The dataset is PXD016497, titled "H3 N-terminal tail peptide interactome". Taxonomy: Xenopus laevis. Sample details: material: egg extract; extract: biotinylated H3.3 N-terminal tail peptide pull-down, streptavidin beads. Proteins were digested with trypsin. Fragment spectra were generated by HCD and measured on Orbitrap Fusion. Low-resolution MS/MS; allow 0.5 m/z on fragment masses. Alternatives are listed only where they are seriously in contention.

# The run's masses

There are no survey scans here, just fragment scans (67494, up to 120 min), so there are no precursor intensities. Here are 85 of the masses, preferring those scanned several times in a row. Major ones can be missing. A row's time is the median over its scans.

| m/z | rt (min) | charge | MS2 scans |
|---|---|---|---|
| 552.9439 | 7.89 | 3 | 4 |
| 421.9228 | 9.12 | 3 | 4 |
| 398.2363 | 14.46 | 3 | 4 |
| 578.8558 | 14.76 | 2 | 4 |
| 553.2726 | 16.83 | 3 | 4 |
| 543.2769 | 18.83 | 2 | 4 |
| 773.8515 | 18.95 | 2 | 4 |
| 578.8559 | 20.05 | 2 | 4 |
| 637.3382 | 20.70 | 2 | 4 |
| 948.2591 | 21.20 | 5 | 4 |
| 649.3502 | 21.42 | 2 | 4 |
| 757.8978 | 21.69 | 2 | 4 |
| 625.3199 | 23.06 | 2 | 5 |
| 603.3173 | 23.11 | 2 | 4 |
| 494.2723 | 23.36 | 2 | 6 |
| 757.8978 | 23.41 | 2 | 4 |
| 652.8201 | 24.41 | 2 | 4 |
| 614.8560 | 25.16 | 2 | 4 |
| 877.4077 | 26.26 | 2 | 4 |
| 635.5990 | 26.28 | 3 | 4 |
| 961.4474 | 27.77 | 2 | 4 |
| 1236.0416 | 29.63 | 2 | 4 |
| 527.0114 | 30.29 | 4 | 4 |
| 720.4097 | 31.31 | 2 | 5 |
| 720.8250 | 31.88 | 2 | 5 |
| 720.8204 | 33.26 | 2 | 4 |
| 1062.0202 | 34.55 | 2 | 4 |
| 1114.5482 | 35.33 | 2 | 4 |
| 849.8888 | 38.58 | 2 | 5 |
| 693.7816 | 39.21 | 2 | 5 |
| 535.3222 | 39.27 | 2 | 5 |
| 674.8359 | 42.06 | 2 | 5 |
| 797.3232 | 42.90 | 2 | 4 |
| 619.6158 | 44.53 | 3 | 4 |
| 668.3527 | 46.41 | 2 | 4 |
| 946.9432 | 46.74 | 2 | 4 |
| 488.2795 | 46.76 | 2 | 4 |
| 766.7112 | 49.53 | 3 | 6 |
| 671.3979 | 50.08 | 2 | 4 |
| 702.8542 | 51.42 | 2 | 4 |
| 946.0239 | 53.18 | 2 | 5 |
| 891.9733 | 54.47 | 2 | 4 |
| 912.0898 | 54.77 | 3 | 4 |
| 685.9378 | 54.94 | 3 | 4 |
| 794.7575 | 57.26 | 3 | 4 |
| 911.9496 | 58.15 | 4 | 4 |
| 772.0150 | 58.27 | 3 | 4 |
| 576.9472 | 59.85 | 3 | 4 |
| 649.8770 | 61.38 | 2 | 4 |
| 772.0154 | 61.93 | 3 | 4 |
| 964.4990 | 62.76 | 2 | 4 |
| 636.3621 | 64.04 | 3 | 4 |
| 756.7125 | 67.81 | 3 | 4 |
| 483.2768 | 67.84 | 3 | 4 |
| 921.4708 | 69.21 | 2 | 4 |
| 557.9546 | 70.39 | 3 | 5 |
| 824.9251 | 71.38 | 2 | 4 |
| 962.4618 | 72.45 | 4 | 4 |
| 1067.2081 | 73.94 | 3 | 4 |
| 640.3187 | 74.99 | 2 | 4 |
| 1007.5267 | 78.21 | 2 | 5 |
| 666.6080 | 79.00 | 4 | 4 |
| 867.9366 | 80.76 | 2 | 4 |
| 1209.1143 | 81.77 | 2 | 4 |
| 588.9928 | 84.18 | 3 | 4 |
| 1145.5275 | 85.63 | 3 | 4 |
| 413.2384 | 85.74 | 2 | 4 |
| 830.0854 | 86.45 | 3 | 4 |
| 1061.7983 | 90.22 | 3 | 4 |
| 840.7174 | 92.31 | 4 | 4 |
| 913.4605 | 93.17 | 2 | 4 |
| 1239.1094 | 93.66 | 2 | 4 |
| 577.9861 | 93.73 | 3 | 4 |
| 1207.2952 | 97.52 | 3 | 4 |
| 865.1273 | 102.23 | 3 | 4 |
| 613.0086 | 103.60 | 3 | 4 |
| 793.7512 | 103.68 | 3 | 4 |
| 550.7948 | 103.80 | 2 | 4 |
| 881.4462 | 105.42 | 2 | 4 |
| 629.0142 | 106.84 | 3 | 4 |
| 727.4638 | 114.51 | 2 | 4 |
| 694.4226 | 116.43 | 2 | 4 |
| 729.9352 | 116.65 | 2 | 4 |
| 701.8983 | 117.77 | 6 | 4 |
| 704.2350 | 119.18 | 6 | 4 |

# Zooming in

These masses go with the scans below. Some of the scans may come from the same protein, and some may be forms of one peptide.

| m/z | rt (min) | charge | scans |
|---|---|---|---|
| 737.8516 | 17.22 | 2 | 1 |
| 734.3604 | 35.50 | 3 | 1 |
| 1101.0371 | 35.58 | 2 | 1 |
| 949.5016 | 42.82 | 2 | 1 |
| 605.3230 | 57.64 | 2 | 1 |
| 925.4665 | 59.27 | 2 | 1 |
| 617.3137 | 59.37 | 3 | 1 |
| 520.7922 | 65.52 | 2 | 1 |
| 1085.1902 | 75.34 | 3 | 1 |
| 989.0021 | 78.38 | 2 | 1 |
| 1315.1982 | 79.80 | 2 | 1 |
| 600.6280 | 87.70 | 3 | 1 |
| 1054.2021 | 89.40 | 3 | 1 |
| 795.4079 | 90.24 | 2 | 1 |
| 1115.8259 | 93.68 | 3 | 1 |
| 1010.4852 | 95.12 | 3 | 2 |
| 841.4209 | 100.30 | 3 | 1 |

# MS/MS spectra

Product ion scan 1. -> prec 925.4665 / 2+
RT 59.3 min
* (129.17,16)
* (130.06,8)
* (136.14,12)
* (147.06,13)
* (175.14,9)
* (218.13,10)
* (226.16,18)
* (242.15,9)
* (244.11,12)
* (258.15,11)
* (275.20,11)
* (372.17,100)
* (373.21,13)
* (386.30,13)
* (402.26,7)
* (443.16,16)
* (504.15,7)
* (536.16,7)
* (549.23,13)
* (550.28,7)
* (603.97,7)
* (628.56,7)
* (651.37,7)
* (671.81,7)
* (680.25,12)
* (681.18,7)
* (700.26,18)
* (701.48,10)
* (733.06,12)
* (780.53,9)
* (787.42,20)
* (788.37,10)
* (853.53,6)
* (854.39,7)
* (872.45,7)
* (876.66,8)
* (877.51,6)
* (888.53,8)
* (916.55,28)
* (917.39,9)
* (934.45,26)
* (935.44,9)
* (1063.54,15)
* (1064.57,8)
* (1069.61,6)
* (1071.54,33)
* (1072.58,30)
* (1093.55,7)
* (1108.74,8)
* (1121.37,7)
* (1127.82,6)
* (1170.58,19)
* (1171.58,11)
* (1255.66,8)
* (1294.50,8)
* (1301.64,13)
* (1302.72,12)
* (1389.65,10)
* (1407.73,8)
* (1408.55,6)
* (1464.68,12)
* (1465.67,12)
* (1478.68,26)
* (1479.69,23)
What it could be:
1. SGLQYMVHFGSSLAPGAK - secure, 99%
Assigned peaks:
m/z 372.17: y4
m/z 1071.54: y11
m/z 934.45: y10
m/z 1478.68: b14
m/z 1479.69: b14 isotope
m/z 787.42: y9
m/z 1170.58: y12
m/z 443.16: y5
m/z 1063.54: b9
m/z 549.23: b5
m/z 386.30: b4
m/z 1301.64: y13
m/z 147.06: y1
m/z 373.21: y4 isotope
m/z 136.14: Y immonium
m/z 1302.72: y13 isotope
m/z 1465.67: y14 isotope
m/z 733.06: y14(2+)
m/z 680.25: b6
m/z 1464.68: y14
m/z 1171.58: y12 isotope
m/z 275.20: y3
m/z 258.15: b3
m/z 788.37: y9 isotope
m/z 218.13: y2
m/z 1389.65: b13-H2O
m/z 935.44: y10 isotope
m/z 1407.73: b13
m/z 1064.57: b9 isotope
m/z 1294.50: b12
m/z 651.37: y13(2+)
m/z 536.16: y11(2+)
m/z 1408.55: b13 isotope
m/z 853.53: y16(2+)

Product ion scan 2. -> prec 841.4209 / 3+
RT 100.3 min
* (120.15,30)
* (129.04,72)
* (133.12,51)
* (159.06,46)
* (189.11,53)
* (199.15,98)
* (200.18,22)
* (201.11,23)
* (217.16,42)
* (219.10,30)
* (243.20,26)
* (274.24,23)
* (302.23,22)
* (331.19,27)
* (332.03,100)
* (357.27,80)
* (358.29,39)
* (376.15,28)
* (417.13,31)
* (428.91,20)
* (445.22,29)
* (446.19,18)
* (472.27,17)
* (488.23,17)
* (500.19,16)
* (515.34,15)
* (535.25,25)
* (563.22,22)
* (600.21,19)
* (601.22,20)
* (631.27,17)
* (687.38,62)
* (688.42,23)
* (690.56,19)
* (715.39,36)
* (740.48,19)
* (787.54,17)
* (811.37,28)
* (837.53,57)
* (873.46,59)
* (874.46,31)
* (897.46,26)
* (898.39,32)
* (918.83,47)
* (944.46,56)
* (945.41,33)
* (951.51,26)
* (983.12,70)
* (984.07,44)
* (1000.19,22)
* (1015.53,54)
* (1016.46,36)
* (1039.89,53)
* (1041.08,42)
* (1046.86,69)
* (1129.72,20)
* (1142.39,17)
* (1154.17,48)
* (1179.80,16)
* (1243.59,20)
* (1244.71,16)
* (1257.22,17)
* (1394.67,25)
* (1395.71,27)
What it could be:
1. SEDLIEYGPFKDIAAWSQDPLK - secure, 99%
Assigned peaks:
m/z 332.03: b3
m/z 357.27: y3
m/z 129.04: y1-H2O
m/z 983.12: y17(2+)
m/z 687.38: y6 or b6
m/z 873.46: y7
m/z 944.46: y8
m/z 1015.53: y9
m/z 1039.89: y18(2+)
m/z 189.11: a2
m/z 918.83: y16(2+) or b16(2+)
m/z 159.06: W immonium
m/z 217.16: b2
m/z 1016.46: y9 isotope
m/z 945.41: y8 isotope
m/z 874.46: y7 isotope
m/z 120.15: F immonium
m/z 445.22: b4
m/z 1395.71: b12 isotope
m/z 243.20: y2-NH3
m/z 1394.67: b12
m/z 1243.59: y11
m/z 600.21: y5
m/z 472.27: y4
m/z 631.27: b11-H2O(2+)
m/z 1179.80: b21-H2O(2+)
m/z 1244.71: y11 isotope

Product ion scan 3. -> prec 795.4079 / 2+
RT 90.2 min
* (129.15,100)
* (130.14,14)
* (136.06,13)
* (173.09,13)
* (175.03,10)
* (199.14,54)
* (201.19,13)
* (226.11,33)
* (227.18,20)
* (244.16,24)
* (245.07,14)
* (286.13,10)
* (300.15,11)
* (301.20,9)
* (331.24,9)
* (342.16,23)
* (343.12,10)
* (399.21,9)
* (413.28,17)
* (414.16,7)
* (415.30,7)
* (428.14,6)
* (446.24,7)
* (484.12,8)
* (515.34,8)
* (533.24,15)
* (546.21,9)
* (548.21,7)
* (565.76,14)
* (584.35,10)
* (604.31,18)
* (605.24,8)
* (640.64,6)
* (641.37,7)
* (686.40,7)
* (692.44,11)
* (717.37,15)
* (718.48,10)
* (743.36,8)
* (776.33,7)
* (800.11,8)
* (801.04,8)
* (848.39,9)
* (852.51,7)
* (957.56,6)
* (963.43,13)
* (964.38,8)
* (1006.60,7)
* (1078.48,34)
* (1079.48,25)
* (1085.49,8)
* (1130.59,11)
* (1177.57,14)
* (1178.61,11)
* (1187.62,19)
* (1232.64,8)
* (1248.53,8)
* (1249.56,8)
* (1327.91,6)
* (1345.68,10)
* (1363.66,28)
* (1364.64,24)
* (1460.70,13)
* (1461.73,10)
What it could be:
1. LLDAVDDMLASDIAK - secure, 99%
Assigned peaks:
m/z 129.15: y1-H2O
m/z 199.14: a2
m/z 1078.48: y10
m/z 1363.66: y13
m/z 1079.48: y10 isotope
m/z 1364.64: y13 isotope
m/z 342.16: b3
m/z 227.18: b2
m/z 604.31: y6
m/z 413.28: b4
m/z 717.37: y7
m/z 533.24: y5
m/z 1177.57: y11
m/z 201.19: y2-NH3
m/z 963.43: y9
m/z 1178.61: y11 isotope
m/z 1345.68: y13-H2O
m/z 331.24: y3
m/z 848.39: y8
m/z 1248.53: y12
m/z 964.38: y9 isotope
m/z 1249.56: y12 isotope
m/z 515.34: y5-H2O
m/z 605.24: y6 isotope
m/z 446.24: y4
m/z 428.14: y4-H2O

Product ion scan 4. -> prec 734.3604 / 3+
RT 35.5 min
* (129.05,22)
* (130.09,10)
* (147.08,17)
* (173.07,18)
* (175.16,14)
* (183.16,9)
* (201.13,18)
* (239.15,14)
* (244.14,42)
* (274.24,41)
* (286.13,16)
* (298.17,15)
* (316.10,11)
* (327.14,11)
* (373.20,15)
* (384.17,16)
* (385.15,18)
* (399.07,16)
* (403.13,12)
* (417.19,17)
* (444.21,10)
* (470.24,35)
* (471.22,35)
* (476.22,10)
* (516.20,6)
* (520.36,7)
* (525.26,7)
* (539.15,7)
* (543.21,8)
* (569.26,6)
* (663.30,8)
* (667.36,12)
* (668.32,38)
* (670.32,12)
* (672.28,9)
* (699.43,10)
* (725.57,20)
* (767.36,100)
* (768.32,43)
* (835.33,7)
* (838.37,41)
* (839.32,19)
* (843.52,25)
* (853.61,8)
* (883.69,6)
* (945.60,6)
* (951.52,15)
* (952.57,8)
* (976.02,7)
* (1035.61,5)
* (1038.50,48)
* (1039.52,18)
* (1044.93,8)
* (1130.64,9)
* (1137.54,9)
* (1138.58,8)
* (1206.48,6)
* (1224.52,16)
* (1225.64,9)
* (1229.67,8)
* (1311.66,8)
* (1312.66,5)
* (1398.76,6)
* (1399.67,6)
What it could be:
1. ISDTVSAESSSVSLAPGHSDVR - secure, 99%
Assigned peaks:
m/z 767.36: y7
m/z 1038.50: y10
m/z 768.32: y7 isotope
m/z 274.24: y2
m/z 838.37: y8
m/z 843.52: y17(2+)
m/z 839.32: y8 isotope
m/z 1039.52: y10 isotope
m/z 201.13: b2
m/z 173.07: a2
m/z 417.19: b4
m/z 399.07: b4-H2O
m/z 384.17: y7(2+)
m/z 1224.52: y12
m/z 298.17: b3-H2O or y5-H2O(2+)
m/z 951.52: y9
m/z 175.16: y1
m/z 670.32: y6
m/z 316.10: b3
m/z 476.22: y4
m/z 1225.64: y12 isotope
m/z 1137.54: y11
m/z 183.16: b2-H2O
m/z 952.57: y9 isotope
m/z 1138.58: y11 isotope
m/z 1311.66: y13
m/z 1044.93: y21(2+)
m/z 569.26: y11(2+)
m/z 516.20: b5
m/z 1398.76: y14
m/z 1399.67: y14 isotope
m/z 1035.61: y21-H2O(2+)
m/z 1312.66: y13 isotope

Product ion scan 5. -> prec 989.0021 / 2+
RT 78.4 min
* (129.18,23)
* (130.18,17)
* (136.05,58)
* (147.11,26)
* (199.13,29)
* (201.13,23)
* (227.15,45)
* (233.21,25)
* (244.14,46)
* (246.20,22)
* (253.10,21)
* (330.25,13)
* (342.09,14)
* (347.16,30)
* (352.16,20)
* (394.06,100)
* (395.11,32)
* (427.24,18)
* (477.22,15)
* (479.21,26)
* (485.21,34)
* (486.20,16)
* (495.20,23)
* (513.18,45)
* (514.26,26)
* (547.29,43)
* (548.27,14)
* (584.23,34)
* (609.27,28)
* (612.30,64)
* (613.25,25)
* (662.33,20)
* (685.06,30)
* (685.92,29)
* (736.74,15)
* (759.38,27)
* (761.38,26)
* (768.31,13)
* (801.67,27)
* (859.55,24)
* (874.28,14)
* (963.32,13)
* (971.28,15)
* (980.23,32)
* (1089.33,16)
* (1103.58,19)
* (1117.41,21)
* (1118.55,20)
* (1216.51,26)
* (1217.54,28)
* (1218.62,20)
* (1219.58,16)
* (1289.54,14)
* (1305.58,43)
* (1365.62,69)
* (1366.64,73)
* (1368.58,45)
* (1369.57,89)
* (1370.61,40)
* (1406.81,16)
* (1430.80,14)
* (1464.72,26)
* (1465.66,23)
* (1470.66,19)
What it could be:
1. FIDHVFDDQVVDSLTVK - secure, 99%
Assigned peaks:
m/z 1366.64: y12 isotope
m/z 1365.62: y12
m/z 612.30: b5
m/z 513.18: b4
m/z 547.29: y5
m/z 584.23: a5
m/z 485.21: a4
m/z 980.23: parent-H2O(2+)
m/z 347.16: y3
m/z 759.38: b6
m/z 1216.51: b10
m/z 147.11: y1
m/z 1464.72: y13
m/z 761.38: y7
m/z 233.21: a2
m/z 613.25: b5 isotope
m/z 495.20: b4-H2O
m/z 1465.66: y13 isotope
m/z 246.20: y2
m/z 1117.41: b9
m/z 662.33: y6
m/z 1103.58: y10
m/z 971.28: b8-H2O
m/z 874.28: b7
m/z 548.27: y5 isotope
m/z 330.25: y3-NH3

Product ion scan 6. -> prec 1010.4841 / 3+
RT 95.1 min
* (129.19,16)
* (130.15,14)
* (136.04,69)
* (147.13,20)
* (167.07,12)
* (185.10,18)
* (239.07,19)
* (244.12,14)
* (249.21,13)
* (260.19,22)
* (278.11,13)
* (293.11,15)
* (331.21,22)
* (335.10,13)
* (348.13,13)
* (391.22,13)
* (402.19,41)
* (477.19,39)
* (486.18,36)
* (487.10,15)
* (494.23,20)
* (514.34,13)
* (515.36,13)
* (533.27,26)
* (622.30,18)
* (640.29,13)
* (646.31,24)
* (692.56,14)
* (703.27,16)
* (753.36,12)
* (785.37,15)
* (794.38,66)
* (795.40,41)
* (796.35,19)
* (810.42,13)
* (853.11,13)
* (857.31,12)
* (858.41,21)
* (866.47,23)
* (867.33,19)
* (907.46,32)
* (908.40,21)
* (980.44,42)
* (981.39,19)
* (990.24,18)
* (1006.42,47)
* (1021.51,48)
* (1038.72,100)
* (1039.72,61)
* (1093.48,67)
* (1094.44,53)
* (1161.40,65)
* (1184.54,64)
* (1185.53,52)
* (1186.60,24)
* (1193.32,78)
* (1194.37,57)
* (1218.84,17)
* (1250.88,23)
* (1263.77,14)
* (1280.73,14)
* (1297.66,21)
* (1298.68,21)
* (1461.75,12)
What it could be:
1. THYMIGYNLPSYEYLYNLGDQYALK - secure, 99%
Assigned peaks:
m/z 136.04: Y immonium
m/z 1093.48: b9
m/z 794.38: y7
m/z 1184.54: y10
m/z 1094.44: b9 isotope
m/z 1185.53: y10 isotope
m/z 1021.51: y9
m/z 980.44: b8
m/z 402.19: b3
m/z 907.46: y8
m/z 533.27: b4
m/z 646.31: b5
m/z 866.47: b7
m/z 331.21: y3
m/z 260.19: y2
m/z 908.40: y8 isotope
m/z 1297.66: y11
m/z 1298.68: y11 isotope
m/z 147.13: y1
m/z 494.23: y4
m/z 981.39: b8 isotope
m/z 239.07: b2
m/z 622.30: y5
m/z 703.27: b6
m/z 785.37: b13(2+)
m/z 1280.73: y11-NH3

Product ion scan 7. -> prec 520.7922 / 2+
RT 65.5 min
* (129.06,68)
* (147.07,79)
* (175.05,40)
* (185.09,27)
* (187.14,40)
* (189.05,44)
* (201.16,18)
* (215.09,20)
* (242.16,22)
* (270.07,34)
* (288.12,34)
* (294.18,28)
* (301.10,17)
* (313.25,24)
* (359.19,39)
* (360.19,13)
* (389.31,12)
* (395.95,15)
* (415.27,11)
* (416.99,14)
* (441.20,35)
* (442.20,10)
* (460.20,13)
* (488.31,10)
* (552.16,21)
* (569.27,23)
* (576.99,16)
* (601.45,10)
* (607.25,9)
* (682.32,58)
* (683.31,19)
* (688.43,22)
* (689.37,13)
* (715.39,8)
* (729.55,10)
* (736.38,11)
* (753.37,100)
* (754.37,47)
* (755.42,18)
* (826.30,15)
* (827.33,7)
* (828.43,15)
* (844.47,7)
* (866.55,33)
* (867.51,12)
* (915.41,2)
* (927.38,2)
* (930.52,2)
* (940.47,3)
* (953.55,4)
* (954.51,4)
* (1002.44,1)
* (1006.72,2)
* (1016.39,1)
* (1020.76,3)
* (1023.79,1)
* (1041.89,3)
What it could be:
1. SSLALQFFK - secure, 99%
Assigned peaks:
m/z 753.37: y6
m/z 147.07: y1 or a2
m/z 129.06: y1-H2O
m/z 682.32: y5
m/z 754.37: y6 isotope
m/z 175.05: b2
m/z 359.19: b4
m/z 441.20: y3
m/z 270.07: b3-H2O
m/z 288.12: b3
m/z 866.55: y7
m/z 294.18: y2
m/z 569.27: y4
m/z 683.31: y5 isotope
m/z 360.19: b4 isotope
m/z 867.51: y7 isotope
m/z 736.38: y6-NH3
m/z 442.20: y3 isotope
m/z 953.55: y8

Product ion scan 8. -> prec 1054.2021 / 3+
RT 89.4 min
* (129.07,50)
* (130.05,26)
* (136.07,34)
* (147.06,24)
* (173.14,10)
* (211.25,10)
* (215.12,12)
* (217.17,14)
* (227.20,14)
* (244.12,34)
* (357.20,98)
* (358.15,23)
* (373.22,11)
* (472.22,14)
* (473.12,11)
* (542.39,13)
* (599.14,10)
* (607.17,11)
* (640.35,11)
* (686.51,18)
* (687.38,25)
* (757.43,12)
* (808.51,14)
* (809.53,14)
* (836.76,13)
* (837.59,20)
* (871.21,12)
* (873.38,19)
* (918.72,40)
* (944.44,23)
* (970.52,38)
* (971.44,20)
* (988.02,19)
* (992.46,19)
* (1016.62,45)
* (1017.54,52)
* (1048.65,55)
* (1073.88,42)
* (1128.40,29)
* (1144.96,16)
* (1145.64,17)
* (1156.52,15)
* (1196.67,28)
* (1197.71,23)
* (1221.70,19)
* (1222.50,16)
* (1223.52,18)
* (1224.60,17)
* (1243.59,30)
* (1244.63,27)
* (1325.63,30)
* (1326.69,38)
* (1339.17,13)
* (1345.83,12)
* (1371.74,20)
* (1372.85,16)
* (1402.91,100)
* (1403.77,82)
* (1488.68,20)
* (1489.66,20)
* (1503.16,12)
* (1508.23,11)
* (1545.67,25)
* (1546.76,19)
Against scan 2, the neutral mass is about 638.34 Da heavier. The peaks in common include that scan's y3, y4, y7, y8 and y11. Shifted by that mass: scan 2's b3 to 970.52 (b9 here).
What it could be:
1. LGNPTRSEDLIEYGPFKDIAAWSQDPLK - secure, 99%
Assigned peaks:
m/z 1402.91: b25(2+)
m/z 357.20: y3
m/z 129.07: y1-H2O
m/z 1016.62: y27(3+) or b18(2+)
m/z 1073.88: b19(2+)
m/z 918.72: y16(2+)
m/z 970.52: b9
m/z 136.07: Y immonium
m/z 1243.59: y11
m/z 1325.63: b12
m/z 1196.67: b11
m/z 1244.63: y11 isotope
m/z 1545.67: b14
m/z 687.38: y6
m/z 147.06: y1
m/z 944.44: y8
m/z 1197.71: b11 isotope
m/z 358.15: y3 isotope
m/z 1488.68: b13
m/z 1489.66: b13 isotope
m/z 971.44: b9 isotope
m/z 1371.74: y12
m/z 1546.76: b14 isotope
m/z 873.38: y7
m/z 686.51: y12(2+)
m/z 1372.85: y12 isotope
m/z 472.22: y4
m/z 808.51: y14(2+)
m/z 542.39: b10(2+)
m/z 836.76: y15(2+)
m/z 1508.23: b27(2+)

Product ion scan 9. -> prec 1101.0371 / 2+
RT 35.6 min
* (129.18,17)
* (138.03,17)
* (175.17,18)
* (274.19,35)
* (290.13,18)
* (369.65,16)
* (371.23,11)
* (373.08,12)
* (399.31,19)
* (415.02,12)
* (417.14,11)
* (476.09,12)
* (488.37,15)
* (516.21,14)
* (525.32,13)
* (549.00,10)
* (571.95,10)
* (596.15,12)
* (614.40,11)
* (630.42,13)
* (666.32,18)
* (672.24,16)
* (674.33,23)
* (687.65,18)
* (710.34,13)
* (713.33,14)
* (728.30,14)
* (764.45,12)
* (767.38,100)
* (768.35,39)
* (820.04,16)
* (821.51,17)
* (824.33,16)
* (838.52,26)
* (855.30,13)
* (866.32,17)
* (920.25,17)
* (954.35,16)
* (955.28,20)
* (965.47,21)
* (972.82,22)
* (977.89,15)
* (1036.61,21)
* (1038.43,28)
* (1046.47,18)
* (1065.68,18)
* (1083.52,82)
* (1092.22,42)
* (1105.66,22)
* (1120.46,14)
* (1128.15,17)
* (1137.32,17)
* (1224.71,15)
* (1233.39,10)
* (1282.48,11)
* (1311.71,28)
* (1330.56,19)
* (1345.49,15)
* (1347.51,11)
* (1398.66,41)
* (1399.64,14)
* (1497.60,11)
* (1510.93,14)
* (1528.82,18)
The same neutral mass as scan 4, at another charge and at about the same time. Recurring here: scan 4's y1, y2, y7, y8, y10, y12, y13 and y14.
What it could be:
1. ISDTVSAESSSVSLAPGHSDVR - secure, 99%
Assigned peaks:
m/z 767.38: y7
m/z 1092.22: parent-H2O(2+)
m/z 1398.66: y14
m/z 768.35: y7 isotope
m/z 274.19: y2
m/z 1038.43: y10
m/z 1311.71: y13
m/z 838.52: y8
m/z 674.33: b7
m/z 175.17: y1
m/z 1046.47: b11-H2O
m/z 488.37: a5
m/z 1224.71: y12
m/z 516.21: b5
m/z 1399.64: y14 isotope
m/z 764.45: y15(2+)
m/z 371.23: y3-H2O
m/z 417.14: b4

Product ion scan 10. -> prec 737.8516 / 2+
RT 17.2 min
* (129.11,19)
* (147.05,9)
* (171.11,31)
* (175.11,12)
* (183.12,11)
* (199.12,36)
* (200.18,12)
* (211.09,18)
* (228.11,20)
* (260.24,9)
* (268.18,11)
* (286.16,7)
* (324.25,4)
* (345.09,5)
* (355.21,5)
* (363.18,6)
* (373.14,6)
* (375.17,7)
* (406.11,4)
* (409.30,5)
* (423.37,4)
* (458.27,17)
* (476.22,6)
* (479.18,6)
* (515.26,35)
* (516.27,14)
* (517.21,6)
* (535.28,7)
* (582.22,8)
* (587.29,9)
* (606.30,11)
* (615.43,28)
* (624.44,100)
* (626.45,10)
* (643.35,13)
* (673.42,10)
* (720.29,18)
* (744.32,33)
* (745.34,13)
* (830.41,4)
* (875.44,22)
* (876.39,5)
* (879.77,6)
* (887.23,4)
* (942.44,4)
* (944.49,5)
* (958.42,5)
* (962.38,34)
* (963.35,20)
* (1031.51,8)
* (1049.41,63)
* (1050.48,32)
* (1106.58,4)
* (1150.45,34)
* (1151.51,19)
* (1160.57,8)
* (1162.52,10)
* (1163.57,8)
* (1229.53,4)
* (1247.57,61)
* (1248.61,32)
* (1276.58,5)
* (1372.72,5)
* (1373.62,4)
What it could be:
1. LNPTSSMTQGPGER - secure, 99%
Assigned peaks:
m/z 624.44: y12(2+)
m/z 1049.41: y10
m/z 1247.57: y12
m/z 515.26: y5
m/z 1150.45: y11
m/z 962.38: y9
m/z 744.32: y7
m/z 1248.61: y12 isotope
m/z 1050.48: y10 isotope
m/z 615.43: y12-H2O(2+)
m/z 875.44: y8
m/z 228.11: b2
m/z 963.35: y9 isotope
m/z 1151.51: y11 isotope
m/z 211.09: b2-NH3
m/z 458.27: y4
m/z 516.27: y5 isotope
m/z 745.34: y7 isotope
m/z 643.35: y6
m/z 175.11: y1
m/z 1031.51: y10-H2O
m/z 582.22: b6-H2O
m/z 286.16: y2-H2O
m/z 876.39: y8 isotope
m/z 409.30: b4-NH3
m/z 944.49: y9-H2O
m/z 1229.53: y12-H2O
m/z 942.44: b9-H2O

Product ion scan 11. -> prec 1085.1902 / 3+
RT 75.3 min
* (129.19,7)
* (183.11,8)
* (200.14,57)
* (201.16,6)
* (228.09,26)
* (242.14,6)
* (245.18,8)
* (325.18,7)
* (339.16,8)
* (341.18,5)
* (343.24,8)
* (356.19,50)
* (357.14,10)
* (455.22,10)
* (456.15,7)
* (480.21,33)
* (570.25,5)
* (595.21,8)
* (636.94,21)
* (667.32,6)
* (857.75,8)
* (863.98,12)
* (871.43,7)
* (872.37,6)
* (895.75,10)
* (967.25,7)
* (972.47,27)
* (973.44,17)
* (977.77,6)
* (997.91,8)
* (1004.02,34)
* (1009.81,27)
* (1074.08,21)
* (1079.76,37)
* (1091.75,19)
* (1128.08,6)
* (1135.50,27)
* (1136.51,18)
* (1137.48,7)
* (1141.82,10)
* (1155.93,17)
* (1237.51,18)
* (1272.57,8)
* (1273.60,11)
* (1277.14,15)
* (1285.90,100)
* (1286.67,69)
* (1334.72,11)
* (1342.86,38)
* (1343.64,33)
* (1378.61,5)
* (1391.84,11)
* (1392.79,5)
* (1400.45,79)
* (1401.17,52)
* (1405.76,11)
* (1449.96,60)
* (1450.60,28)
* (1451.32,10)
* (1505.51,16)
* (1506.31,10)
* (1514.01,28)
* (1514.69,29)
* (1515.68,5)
What it could be:
1. NLQVDNPYEINRAPDELHYTYLDTFGR - secure, 99%
Assigned peaks:
m/z 1285.90: y21(2+)
m/z 1400.45: y23(2+)
m/z 1449.96: y24(2+)
m/z 200.14: a2
m/z 356.19: b3
m/z 1342.86: y22(2+)
m/z 480.21: y4
m/z 1514.69: y12
m/z 1514.01: y25(2+)
m/z 972.47: y8
m/z 1009.81: y25(3+)
m/z 1135.50: y9
m/z 228.09: b2
m/z 636.94: y10(2+)
m/z 1136.51: y9 isotope
m/z 1237.51: y20(2+)
m/z 973.44: y8 isotope
m/z 1155.93: y19(2+)
m/z 863.98: y14(2+)
m/z 1273.60: b21(2+)
m/z 357.14: b3 isotope
m/z 1141.82: b19(2+)
m/z 895.75: y22(3+)
m/z 455.22: b4
m/z 595.21: y5
m/z 339.16: b3-NH3
m/z 1272.57: y10
m/z 871.43: y7
m/z 977.77: y16(2+)
m/z 667.32: b6-NH3
m/z 1515.68: y12 isotope
m/z 1378.61: b23-H2O(2+)
m/z 570.25: b5

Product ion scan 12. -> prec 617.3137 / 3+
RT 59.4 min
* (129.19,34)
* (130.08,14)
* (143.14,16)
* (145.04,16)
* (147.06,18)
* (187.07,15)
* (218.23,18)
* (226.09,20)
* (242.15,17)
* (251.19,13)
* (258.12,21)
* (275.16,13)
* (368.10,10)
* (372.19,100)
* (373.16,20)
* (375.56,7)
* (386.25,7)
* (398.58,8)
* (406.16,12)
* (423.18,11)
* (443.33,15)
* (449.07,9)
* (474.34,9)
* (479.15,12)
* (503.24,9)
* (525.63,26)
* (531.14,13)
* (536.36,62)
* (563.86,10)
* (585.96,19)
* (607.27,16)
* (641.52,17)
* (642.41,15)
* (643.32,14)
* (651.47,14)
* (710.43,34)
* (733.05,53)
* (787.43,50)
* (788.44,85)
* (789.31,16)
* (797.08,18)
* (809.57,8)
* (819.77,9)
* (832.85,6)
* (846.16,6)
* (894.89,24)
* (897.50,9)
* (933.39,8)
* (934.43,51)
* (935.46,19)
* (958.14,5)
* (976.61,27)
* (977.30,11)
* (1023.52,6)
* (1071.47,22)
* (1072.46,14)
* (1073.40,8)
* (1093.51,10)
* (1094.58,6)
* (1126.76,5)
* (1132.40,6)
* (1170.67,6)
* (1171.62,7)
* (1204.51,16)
The same neutral mass as scan 1, at another charge and at about the same time. Recurring here: that scan's y5, y9, y10, y11, y11(2+), y12, y13(2+) and y14(2+).
What it could be:
1. SGLQYMVHFGSSLAPGAK - secure, 99%
Assigned peaks:
m/z 372.19: y4
m/z 788.44: b15(2+)
m/z 536.36: y11(2+)
m/z 733.05: y14(2+)
m/z 934.43: y10
m/z 787.43: y9
m/z 1071.47: y11
m/z 258.12: b3
m/z 373.16: y4 isotope
m/z 935.46: y10 isotope
m/z 585.96: y12(2+)
m/z 797.08: y15(2+)
m/z 218.23: y2
m/z 147.06: y1
m/z 145.04: b2
m/z 443.33: y5
m/z 1072.46: y11 isotope
m/z 651.47: y13(2+)
m/z 643.32: y7
m/z 531.14: b5-H2O
m/z 275.16: y3
m/z 368.10: b4-H2O
m/z 386.25: b4
m/z 1170.67: y12

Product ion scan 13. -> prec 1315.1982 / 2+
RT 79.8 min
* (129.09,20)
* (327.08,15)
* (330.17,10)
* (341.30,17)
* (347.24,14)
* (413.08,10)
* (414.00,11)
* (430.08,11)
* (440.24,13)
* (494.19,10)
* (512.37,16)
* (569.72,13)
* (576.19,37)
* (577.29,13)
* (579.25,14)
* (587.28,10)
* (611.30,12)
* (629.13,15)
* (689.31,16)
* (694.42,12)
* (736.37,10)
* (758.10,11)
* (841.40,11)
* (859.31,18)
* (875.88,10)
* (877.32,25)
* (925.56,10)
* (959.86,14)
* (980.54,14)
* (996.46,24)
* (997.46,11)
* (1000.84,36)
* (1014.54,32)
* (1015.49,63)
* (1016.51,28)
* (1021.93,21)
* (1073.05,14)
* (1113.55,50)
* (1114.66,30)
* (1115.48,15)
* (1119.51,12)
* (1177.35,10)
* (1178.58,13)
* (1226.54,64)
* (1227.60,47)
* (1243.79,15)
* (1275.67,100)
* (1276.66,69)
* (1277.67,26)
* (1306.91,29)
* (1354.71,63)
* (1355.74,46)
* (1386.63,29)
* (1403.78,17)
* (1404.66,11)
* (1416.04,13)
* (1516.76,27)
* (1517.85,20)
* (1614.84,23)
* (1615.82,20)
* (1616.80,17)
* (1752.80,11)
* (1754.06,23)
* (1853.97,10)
What it could be:
1. VTVETVFTHVLQPYPTQITQAEK - secure, 99%
Assigned peaks:
m/z 1275.67: y11
m/z 1276.66: y11 isotope
m/z 1226.54: b11
m/z 1015.49: y9
m/z 1354.71: b12
m/z 1113.55: b10
m/z 1227.60: b11 isotope
m/z 1355.74: b12 isotope
m/z 576.19: y5
m/z 1000.84: y17(2+)
m/z 1014.54: b9
m/z 1114.66: b10 isotope
m/z 1386.63: y12-NH3
m/z 1016.51: y9 isotope
m/z 1516.76: y13
m/z 877.32: b8 or y15(2+)
m/z 996.46: b9-H2O
m/z 1614.84: b14
m/z 1615.82: y14
m/z 1517.85: y13 isotope
m/z 129.09: y1-H2O
m/z 859.31: b8-H2O
m/z 1616.80: y14 isotope
m/z 1403.78: y12
m/z 689.31: y6
m/z 512.37: b5-H2O
m/z 347.24: y3
m/z 1178.58: y10
m/z 577.29: y5 isotope
m/z 611.30: b6-H2O
m/z 1752.80: y15
m/z 1404.66: y12 isotope
m/z 330.17: y3-NH3
m/z 1853.97: y16

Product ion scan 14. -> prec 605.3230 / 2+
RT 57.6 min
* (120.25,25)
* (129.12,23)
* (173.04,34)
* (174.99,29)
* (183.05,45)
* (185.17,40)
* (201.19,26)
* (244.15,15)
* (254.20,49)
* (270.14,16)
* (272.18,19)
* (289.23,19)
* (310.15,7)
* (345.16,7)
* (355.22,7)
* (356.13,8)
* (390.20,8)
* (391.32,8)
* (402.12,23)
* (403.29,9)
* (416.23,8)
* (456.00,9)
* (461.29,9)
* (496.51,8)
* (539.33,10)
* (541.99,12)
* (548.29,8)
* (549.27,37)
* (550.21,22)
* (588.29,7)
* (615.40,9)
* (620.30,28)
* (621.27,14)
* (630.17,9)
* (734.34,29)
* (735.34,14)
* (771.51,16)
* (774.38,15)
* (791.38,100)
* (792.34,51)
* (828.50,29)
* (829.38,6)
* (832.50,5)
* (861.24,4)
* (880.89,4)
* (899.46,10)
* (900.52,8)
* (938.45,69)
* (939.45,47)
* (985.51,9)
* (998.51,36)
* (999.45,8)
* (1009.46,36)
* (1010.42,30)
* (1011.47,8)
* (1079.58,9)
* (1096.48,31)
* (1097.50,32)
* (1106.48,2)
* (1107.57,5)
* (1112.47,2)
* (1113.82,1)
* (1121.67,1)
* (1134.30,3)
What it could be:
1. LSAFGNAFLNR - secure, 99%
Assigned peaks:
m/z 791.38: y7
m/z 938.45: y8
m/z 792.34: y7 isotope
m/z 254.20: b3-H2O
m/z 939.45: y8 isotope
m/z 183.05: b2-H2O
m/z 549.27: y4
m/z 1009.46: y9
m/z 173.04: a2
m/z 1096.48: y10
m/z 1010.42: y9 isotope
m/z 734.34: y6
m/z 174.99: y1
m/z 620.30: y5
m/z 201.19: b2
m/z 402.12: y3
m/z 289.23: y2
m/z 272.18: b3
m/z 774.38: y7-NH3
m/z 244.15: a3
m/z 735.34: y6 isotope
m/z 621.27: y5 isotope
m/z 1079.58: y10-NH3

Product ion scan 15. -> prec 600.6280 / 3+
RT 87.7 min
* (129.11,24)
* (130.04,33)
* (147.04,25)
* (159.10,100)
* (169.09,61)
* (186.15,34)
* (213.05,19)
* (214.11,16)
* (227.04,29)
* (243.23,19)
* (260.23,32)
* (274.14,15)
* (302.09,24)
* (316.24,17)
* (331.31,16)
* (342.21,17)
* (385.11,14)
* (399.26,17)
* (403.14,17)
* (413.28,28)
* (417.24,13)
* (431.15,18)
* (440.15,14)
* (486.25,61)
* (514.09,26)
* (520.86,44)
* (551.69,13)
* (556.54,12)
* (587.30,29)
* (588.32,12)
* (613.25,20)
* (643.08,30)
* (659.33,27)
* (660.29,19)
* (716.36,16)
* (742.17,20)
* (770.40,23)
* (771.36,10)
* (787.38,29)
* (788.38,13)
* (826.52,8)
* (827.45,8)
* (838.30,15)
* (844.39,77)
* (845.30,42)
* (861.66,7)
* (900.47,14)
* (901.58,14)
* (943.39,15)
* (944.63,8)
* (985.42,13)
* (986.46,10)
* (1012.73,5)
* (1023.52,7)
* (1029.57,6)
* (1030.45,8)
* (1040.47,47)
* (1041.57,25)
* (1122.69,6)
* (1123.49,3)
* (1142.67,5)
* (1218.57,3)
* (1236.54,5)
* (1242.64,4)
What it could be:
1. [+42.0106]-SDWETVPVGAETPEIK - secure, 99%
Assigned peaks:
m/z 159.10: W immonium
m/z 844.39: y8
m/z 486.25: y4
m/z 1040.47: y10
m/z 520.86: y10(2+)
m/z 845.30: y8 isotope
m/z 130.04: b1
m/z 260.23: y2
m/z 587.30: y5
m/z 787.38: y7
m/z 227.04: b2-H2O
m/z 147.04: y1
m/z 1041.57: y10 isotope
m/z 129.11: y1-H2O
m/z 770.40: y7-NH3
m/z 742.17: b6-H2O
m/z 431.15: b3
m/z 403.14: a3
m/z 716.36: y6
m/z 943.39: y9
m/z 788.38: y7 isotope
m/z 588.32: y5 isotope
m/z 771.36: y7-NH3 isotope
m/z 1023.52: y10-NH3

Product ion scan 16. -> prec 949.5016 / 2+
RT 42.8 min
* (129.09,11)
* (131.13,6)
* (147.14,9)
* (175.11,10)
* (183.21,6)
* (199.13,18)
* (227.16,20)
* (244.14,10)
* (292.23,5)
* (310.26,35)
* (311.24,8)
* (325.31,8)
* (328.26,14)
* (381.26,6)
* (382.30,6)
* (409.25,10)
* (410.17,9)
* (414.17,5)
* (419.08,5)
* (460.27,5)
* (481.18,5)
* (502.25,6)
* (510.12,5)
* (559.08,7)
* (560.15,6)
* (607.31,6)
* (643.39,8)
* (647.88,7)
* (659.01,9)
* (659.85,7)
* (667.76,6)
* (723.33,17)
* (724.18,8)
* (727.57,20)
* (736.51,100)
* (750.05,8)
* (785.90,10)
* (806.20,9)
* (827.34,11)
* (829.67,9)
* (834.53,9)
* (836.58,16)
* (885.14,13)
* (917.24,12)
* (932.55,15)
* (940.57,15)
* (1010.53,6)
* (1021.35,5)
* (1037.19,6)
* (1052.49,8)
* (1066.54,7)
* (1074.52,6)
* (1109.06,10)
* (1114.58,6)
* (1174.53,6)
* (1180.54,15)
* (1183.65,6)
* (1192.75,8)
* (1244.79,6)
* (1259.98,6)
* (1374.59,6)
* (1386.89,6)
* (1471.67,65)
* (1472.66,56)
What it could be:
1. IITVPGHNEITSSLSSSR - secure, 99%
Assigned peaks:
m/z 736.51: y14(2+)
m/z 1471.67: y14
m/z 1472.66: y14 isotope
m/z 310.26: b3-H2O
m/z 727.57: y14-H2O(2+)
m/z 227.16: b2
m/z 199.13: a2
m/z 723.33: y7
m/z 836.58: y16(2+)
m/z 1180.54: y11
m/z 940.57: parent-H2O(2+)
m/z 328.26: b3
m/z 827.34: y16-H2O(2+)
m/z 175.11: y1
m/z 244.14: y2-H2O
m/z 785.90: y15(2+)
m/z 409.25: b4-H2O
m/z 724.18: y7 isotope
m/z 1066.54: y10
m/z 1074.52: b10
m/z 1244.79: b12-H2O
m/z 1374.59: y13
m/z 460.27: y9-H2O(2+)
m/z 419.08: y4-NH3

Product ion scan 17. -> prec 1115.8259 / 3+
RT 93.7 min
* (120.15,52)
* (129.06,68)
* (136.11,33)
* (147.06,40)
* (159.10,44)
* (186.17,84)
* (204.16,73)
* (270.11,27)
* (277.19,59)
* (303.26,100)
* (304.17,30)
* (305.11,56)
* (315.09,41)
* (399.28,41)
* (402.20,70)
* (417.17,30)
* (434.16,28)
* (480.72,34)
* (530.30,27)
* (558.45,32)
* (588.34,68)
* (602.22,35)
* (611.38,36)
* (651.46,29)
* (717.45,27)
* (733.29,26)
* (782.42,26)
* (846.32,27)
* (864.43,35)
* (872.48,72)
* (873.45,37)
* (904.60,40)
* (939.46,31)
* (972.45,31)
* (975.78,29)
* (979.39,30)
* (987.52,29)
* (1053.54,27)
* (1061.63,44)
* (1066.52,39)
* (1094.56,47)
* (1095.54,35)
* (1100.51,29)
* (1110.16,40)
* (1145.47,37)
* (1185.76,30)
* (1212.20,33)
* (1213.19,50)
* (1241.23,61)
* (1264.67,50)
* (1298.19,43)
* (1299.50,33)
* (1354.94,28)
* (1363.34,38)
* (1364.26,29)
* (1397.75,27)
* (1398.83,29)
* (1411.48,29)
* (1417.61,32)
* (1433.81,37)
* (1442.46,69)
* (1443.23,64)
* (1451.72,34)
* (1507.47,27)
What it could be:
1. GGAFEGTMNGPFGHGYGEGAGEGIDDFEWVVGK isolated at M+1 - probable, 90%
2. GGAFEGTMN[+0.9840]GPFGHGYGEGAGEGIDDFEWVVGK - outside chance, 10%
Assigned peaks (best match):
m/z 303.26: y3
m/z 186.17: b3 or y2-H2O
m/z 204.16: y2
m/z 402.20: y4
m/z 1442.46: y28(2+)
m/z 588.34: y5
m/z 1241.23: b26(2+)
m/z 120.15: F immonium
m/z 1264.67: y11
m/z 1094.56: y9
m/z 159.10: W immonium
m/z 1061.63: y20(2+)
m/z 147.06: y1
m/z 1363.34: y26(2+)
m/z 1095.54: y9 isotope
m/z 864.43: y7
m/z 1212.20: y23(2+)
m/z 136.11: Y immonium
m/z 1417.61: b15
m/z 979.39: y8
m/z 434.16: a5
m/z 717.45: y6
m/z 733.29: b8-H2O

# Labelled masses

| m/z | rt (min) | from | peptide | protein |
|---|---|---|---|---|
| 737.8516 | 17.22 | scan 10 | LNPTSSMTQGPGER | Mitotic-spindle organizing protein 2B isoform X1 (A0A8J1L360) |
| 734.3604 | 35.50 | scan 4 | ISDTVSAESSSVSLAPGHSDVR | Mitotic-spindle organizing protein 2B isoform X1 (A0A8J1L360) |
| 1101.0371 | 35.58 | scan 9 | ISDTVSAESSSVSLAPGHSDVR | Mitotic-spindle organizing protein 2B isoform X1 (A0A8J1L360) |
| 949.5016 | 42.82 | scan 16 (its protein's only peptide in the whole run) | IITVPGHNEITSSLSSSR | Uncharacterized protein (A0A974DHE4) (rests on one peptide) |
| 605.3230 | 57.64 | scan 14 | LSAFGNAFLNR | ehd1.L |
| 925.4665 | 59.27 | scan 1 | SGLQYMVHFGSSLAPGAK | rpn1.L |
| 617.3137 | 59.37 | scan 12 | SGLQYMVHFGSSLAPGAK | rpn1.L |
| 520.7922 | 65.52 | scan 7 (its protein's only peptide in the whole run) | SSLALQFFK | rhebl1.S (rests on one peptide) |
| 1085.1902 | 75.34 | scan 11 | NLQVDNPYEINRAPDELHYTYLDTFGR | rpn1.L |
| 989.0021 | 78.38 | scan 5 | FIDHVFDDQVVDSLTVK | rpn1.L |
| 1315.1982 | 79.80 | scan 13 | VTVETVFTHVLQPYPTQITQAEK | rpn1.L |
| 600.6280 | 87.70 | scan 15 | [+42.0106]-SDWETVPVGAETPEIK | a variant or close relative of rps5.S |
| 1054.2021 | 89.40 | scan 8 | LGNPTRSEDLIEYGPFKDIAAWSQDPLK | rpn1.L |
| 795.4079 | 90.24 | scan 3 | LLDAVDDMLASDIAK | ehd1.L |
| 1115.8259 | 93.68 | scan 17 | GGAFEGTMNGPFGHGYGEGAGEGIDDFEWVVGK isolated at M+1 | ehd1.L |
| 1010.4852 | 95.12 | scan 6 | THYMIGYNLPSYEYLYNLGDQYALK | rpn1.L |
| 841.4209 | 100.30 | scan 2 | SEDLIEYGPFKDIAAWSQDPLK | rpn1.L |

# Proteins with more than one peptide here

- Scans 1, 2, 5, 6, 8, 11, 12 and 13: 7 peptides of Dolichyl-diphosphooligosaccharide--protein glycosyltransferase subunit 1 (rpn1.L, Q7ZXV2). These scans cover residues 97-114, 117-139, 176-203, 316-340, 343-359 and 368-394 of its 595 residues.
- Scans 3, 14 and 17: 3 peptides of EH domain-containing protein 1 (ehd1.L, Q32NW7). These scans cover residues 125-135, 378-392 and 411-443 of its 534 residues.
- Scans 4, 9 and 10: 2 peptides of Mitotic-spindle organizing protein 2B isoform X1 (LOC108717216, A0A8J1L360). These scans cover residues 97-118 and 187-200 of its 234 residues.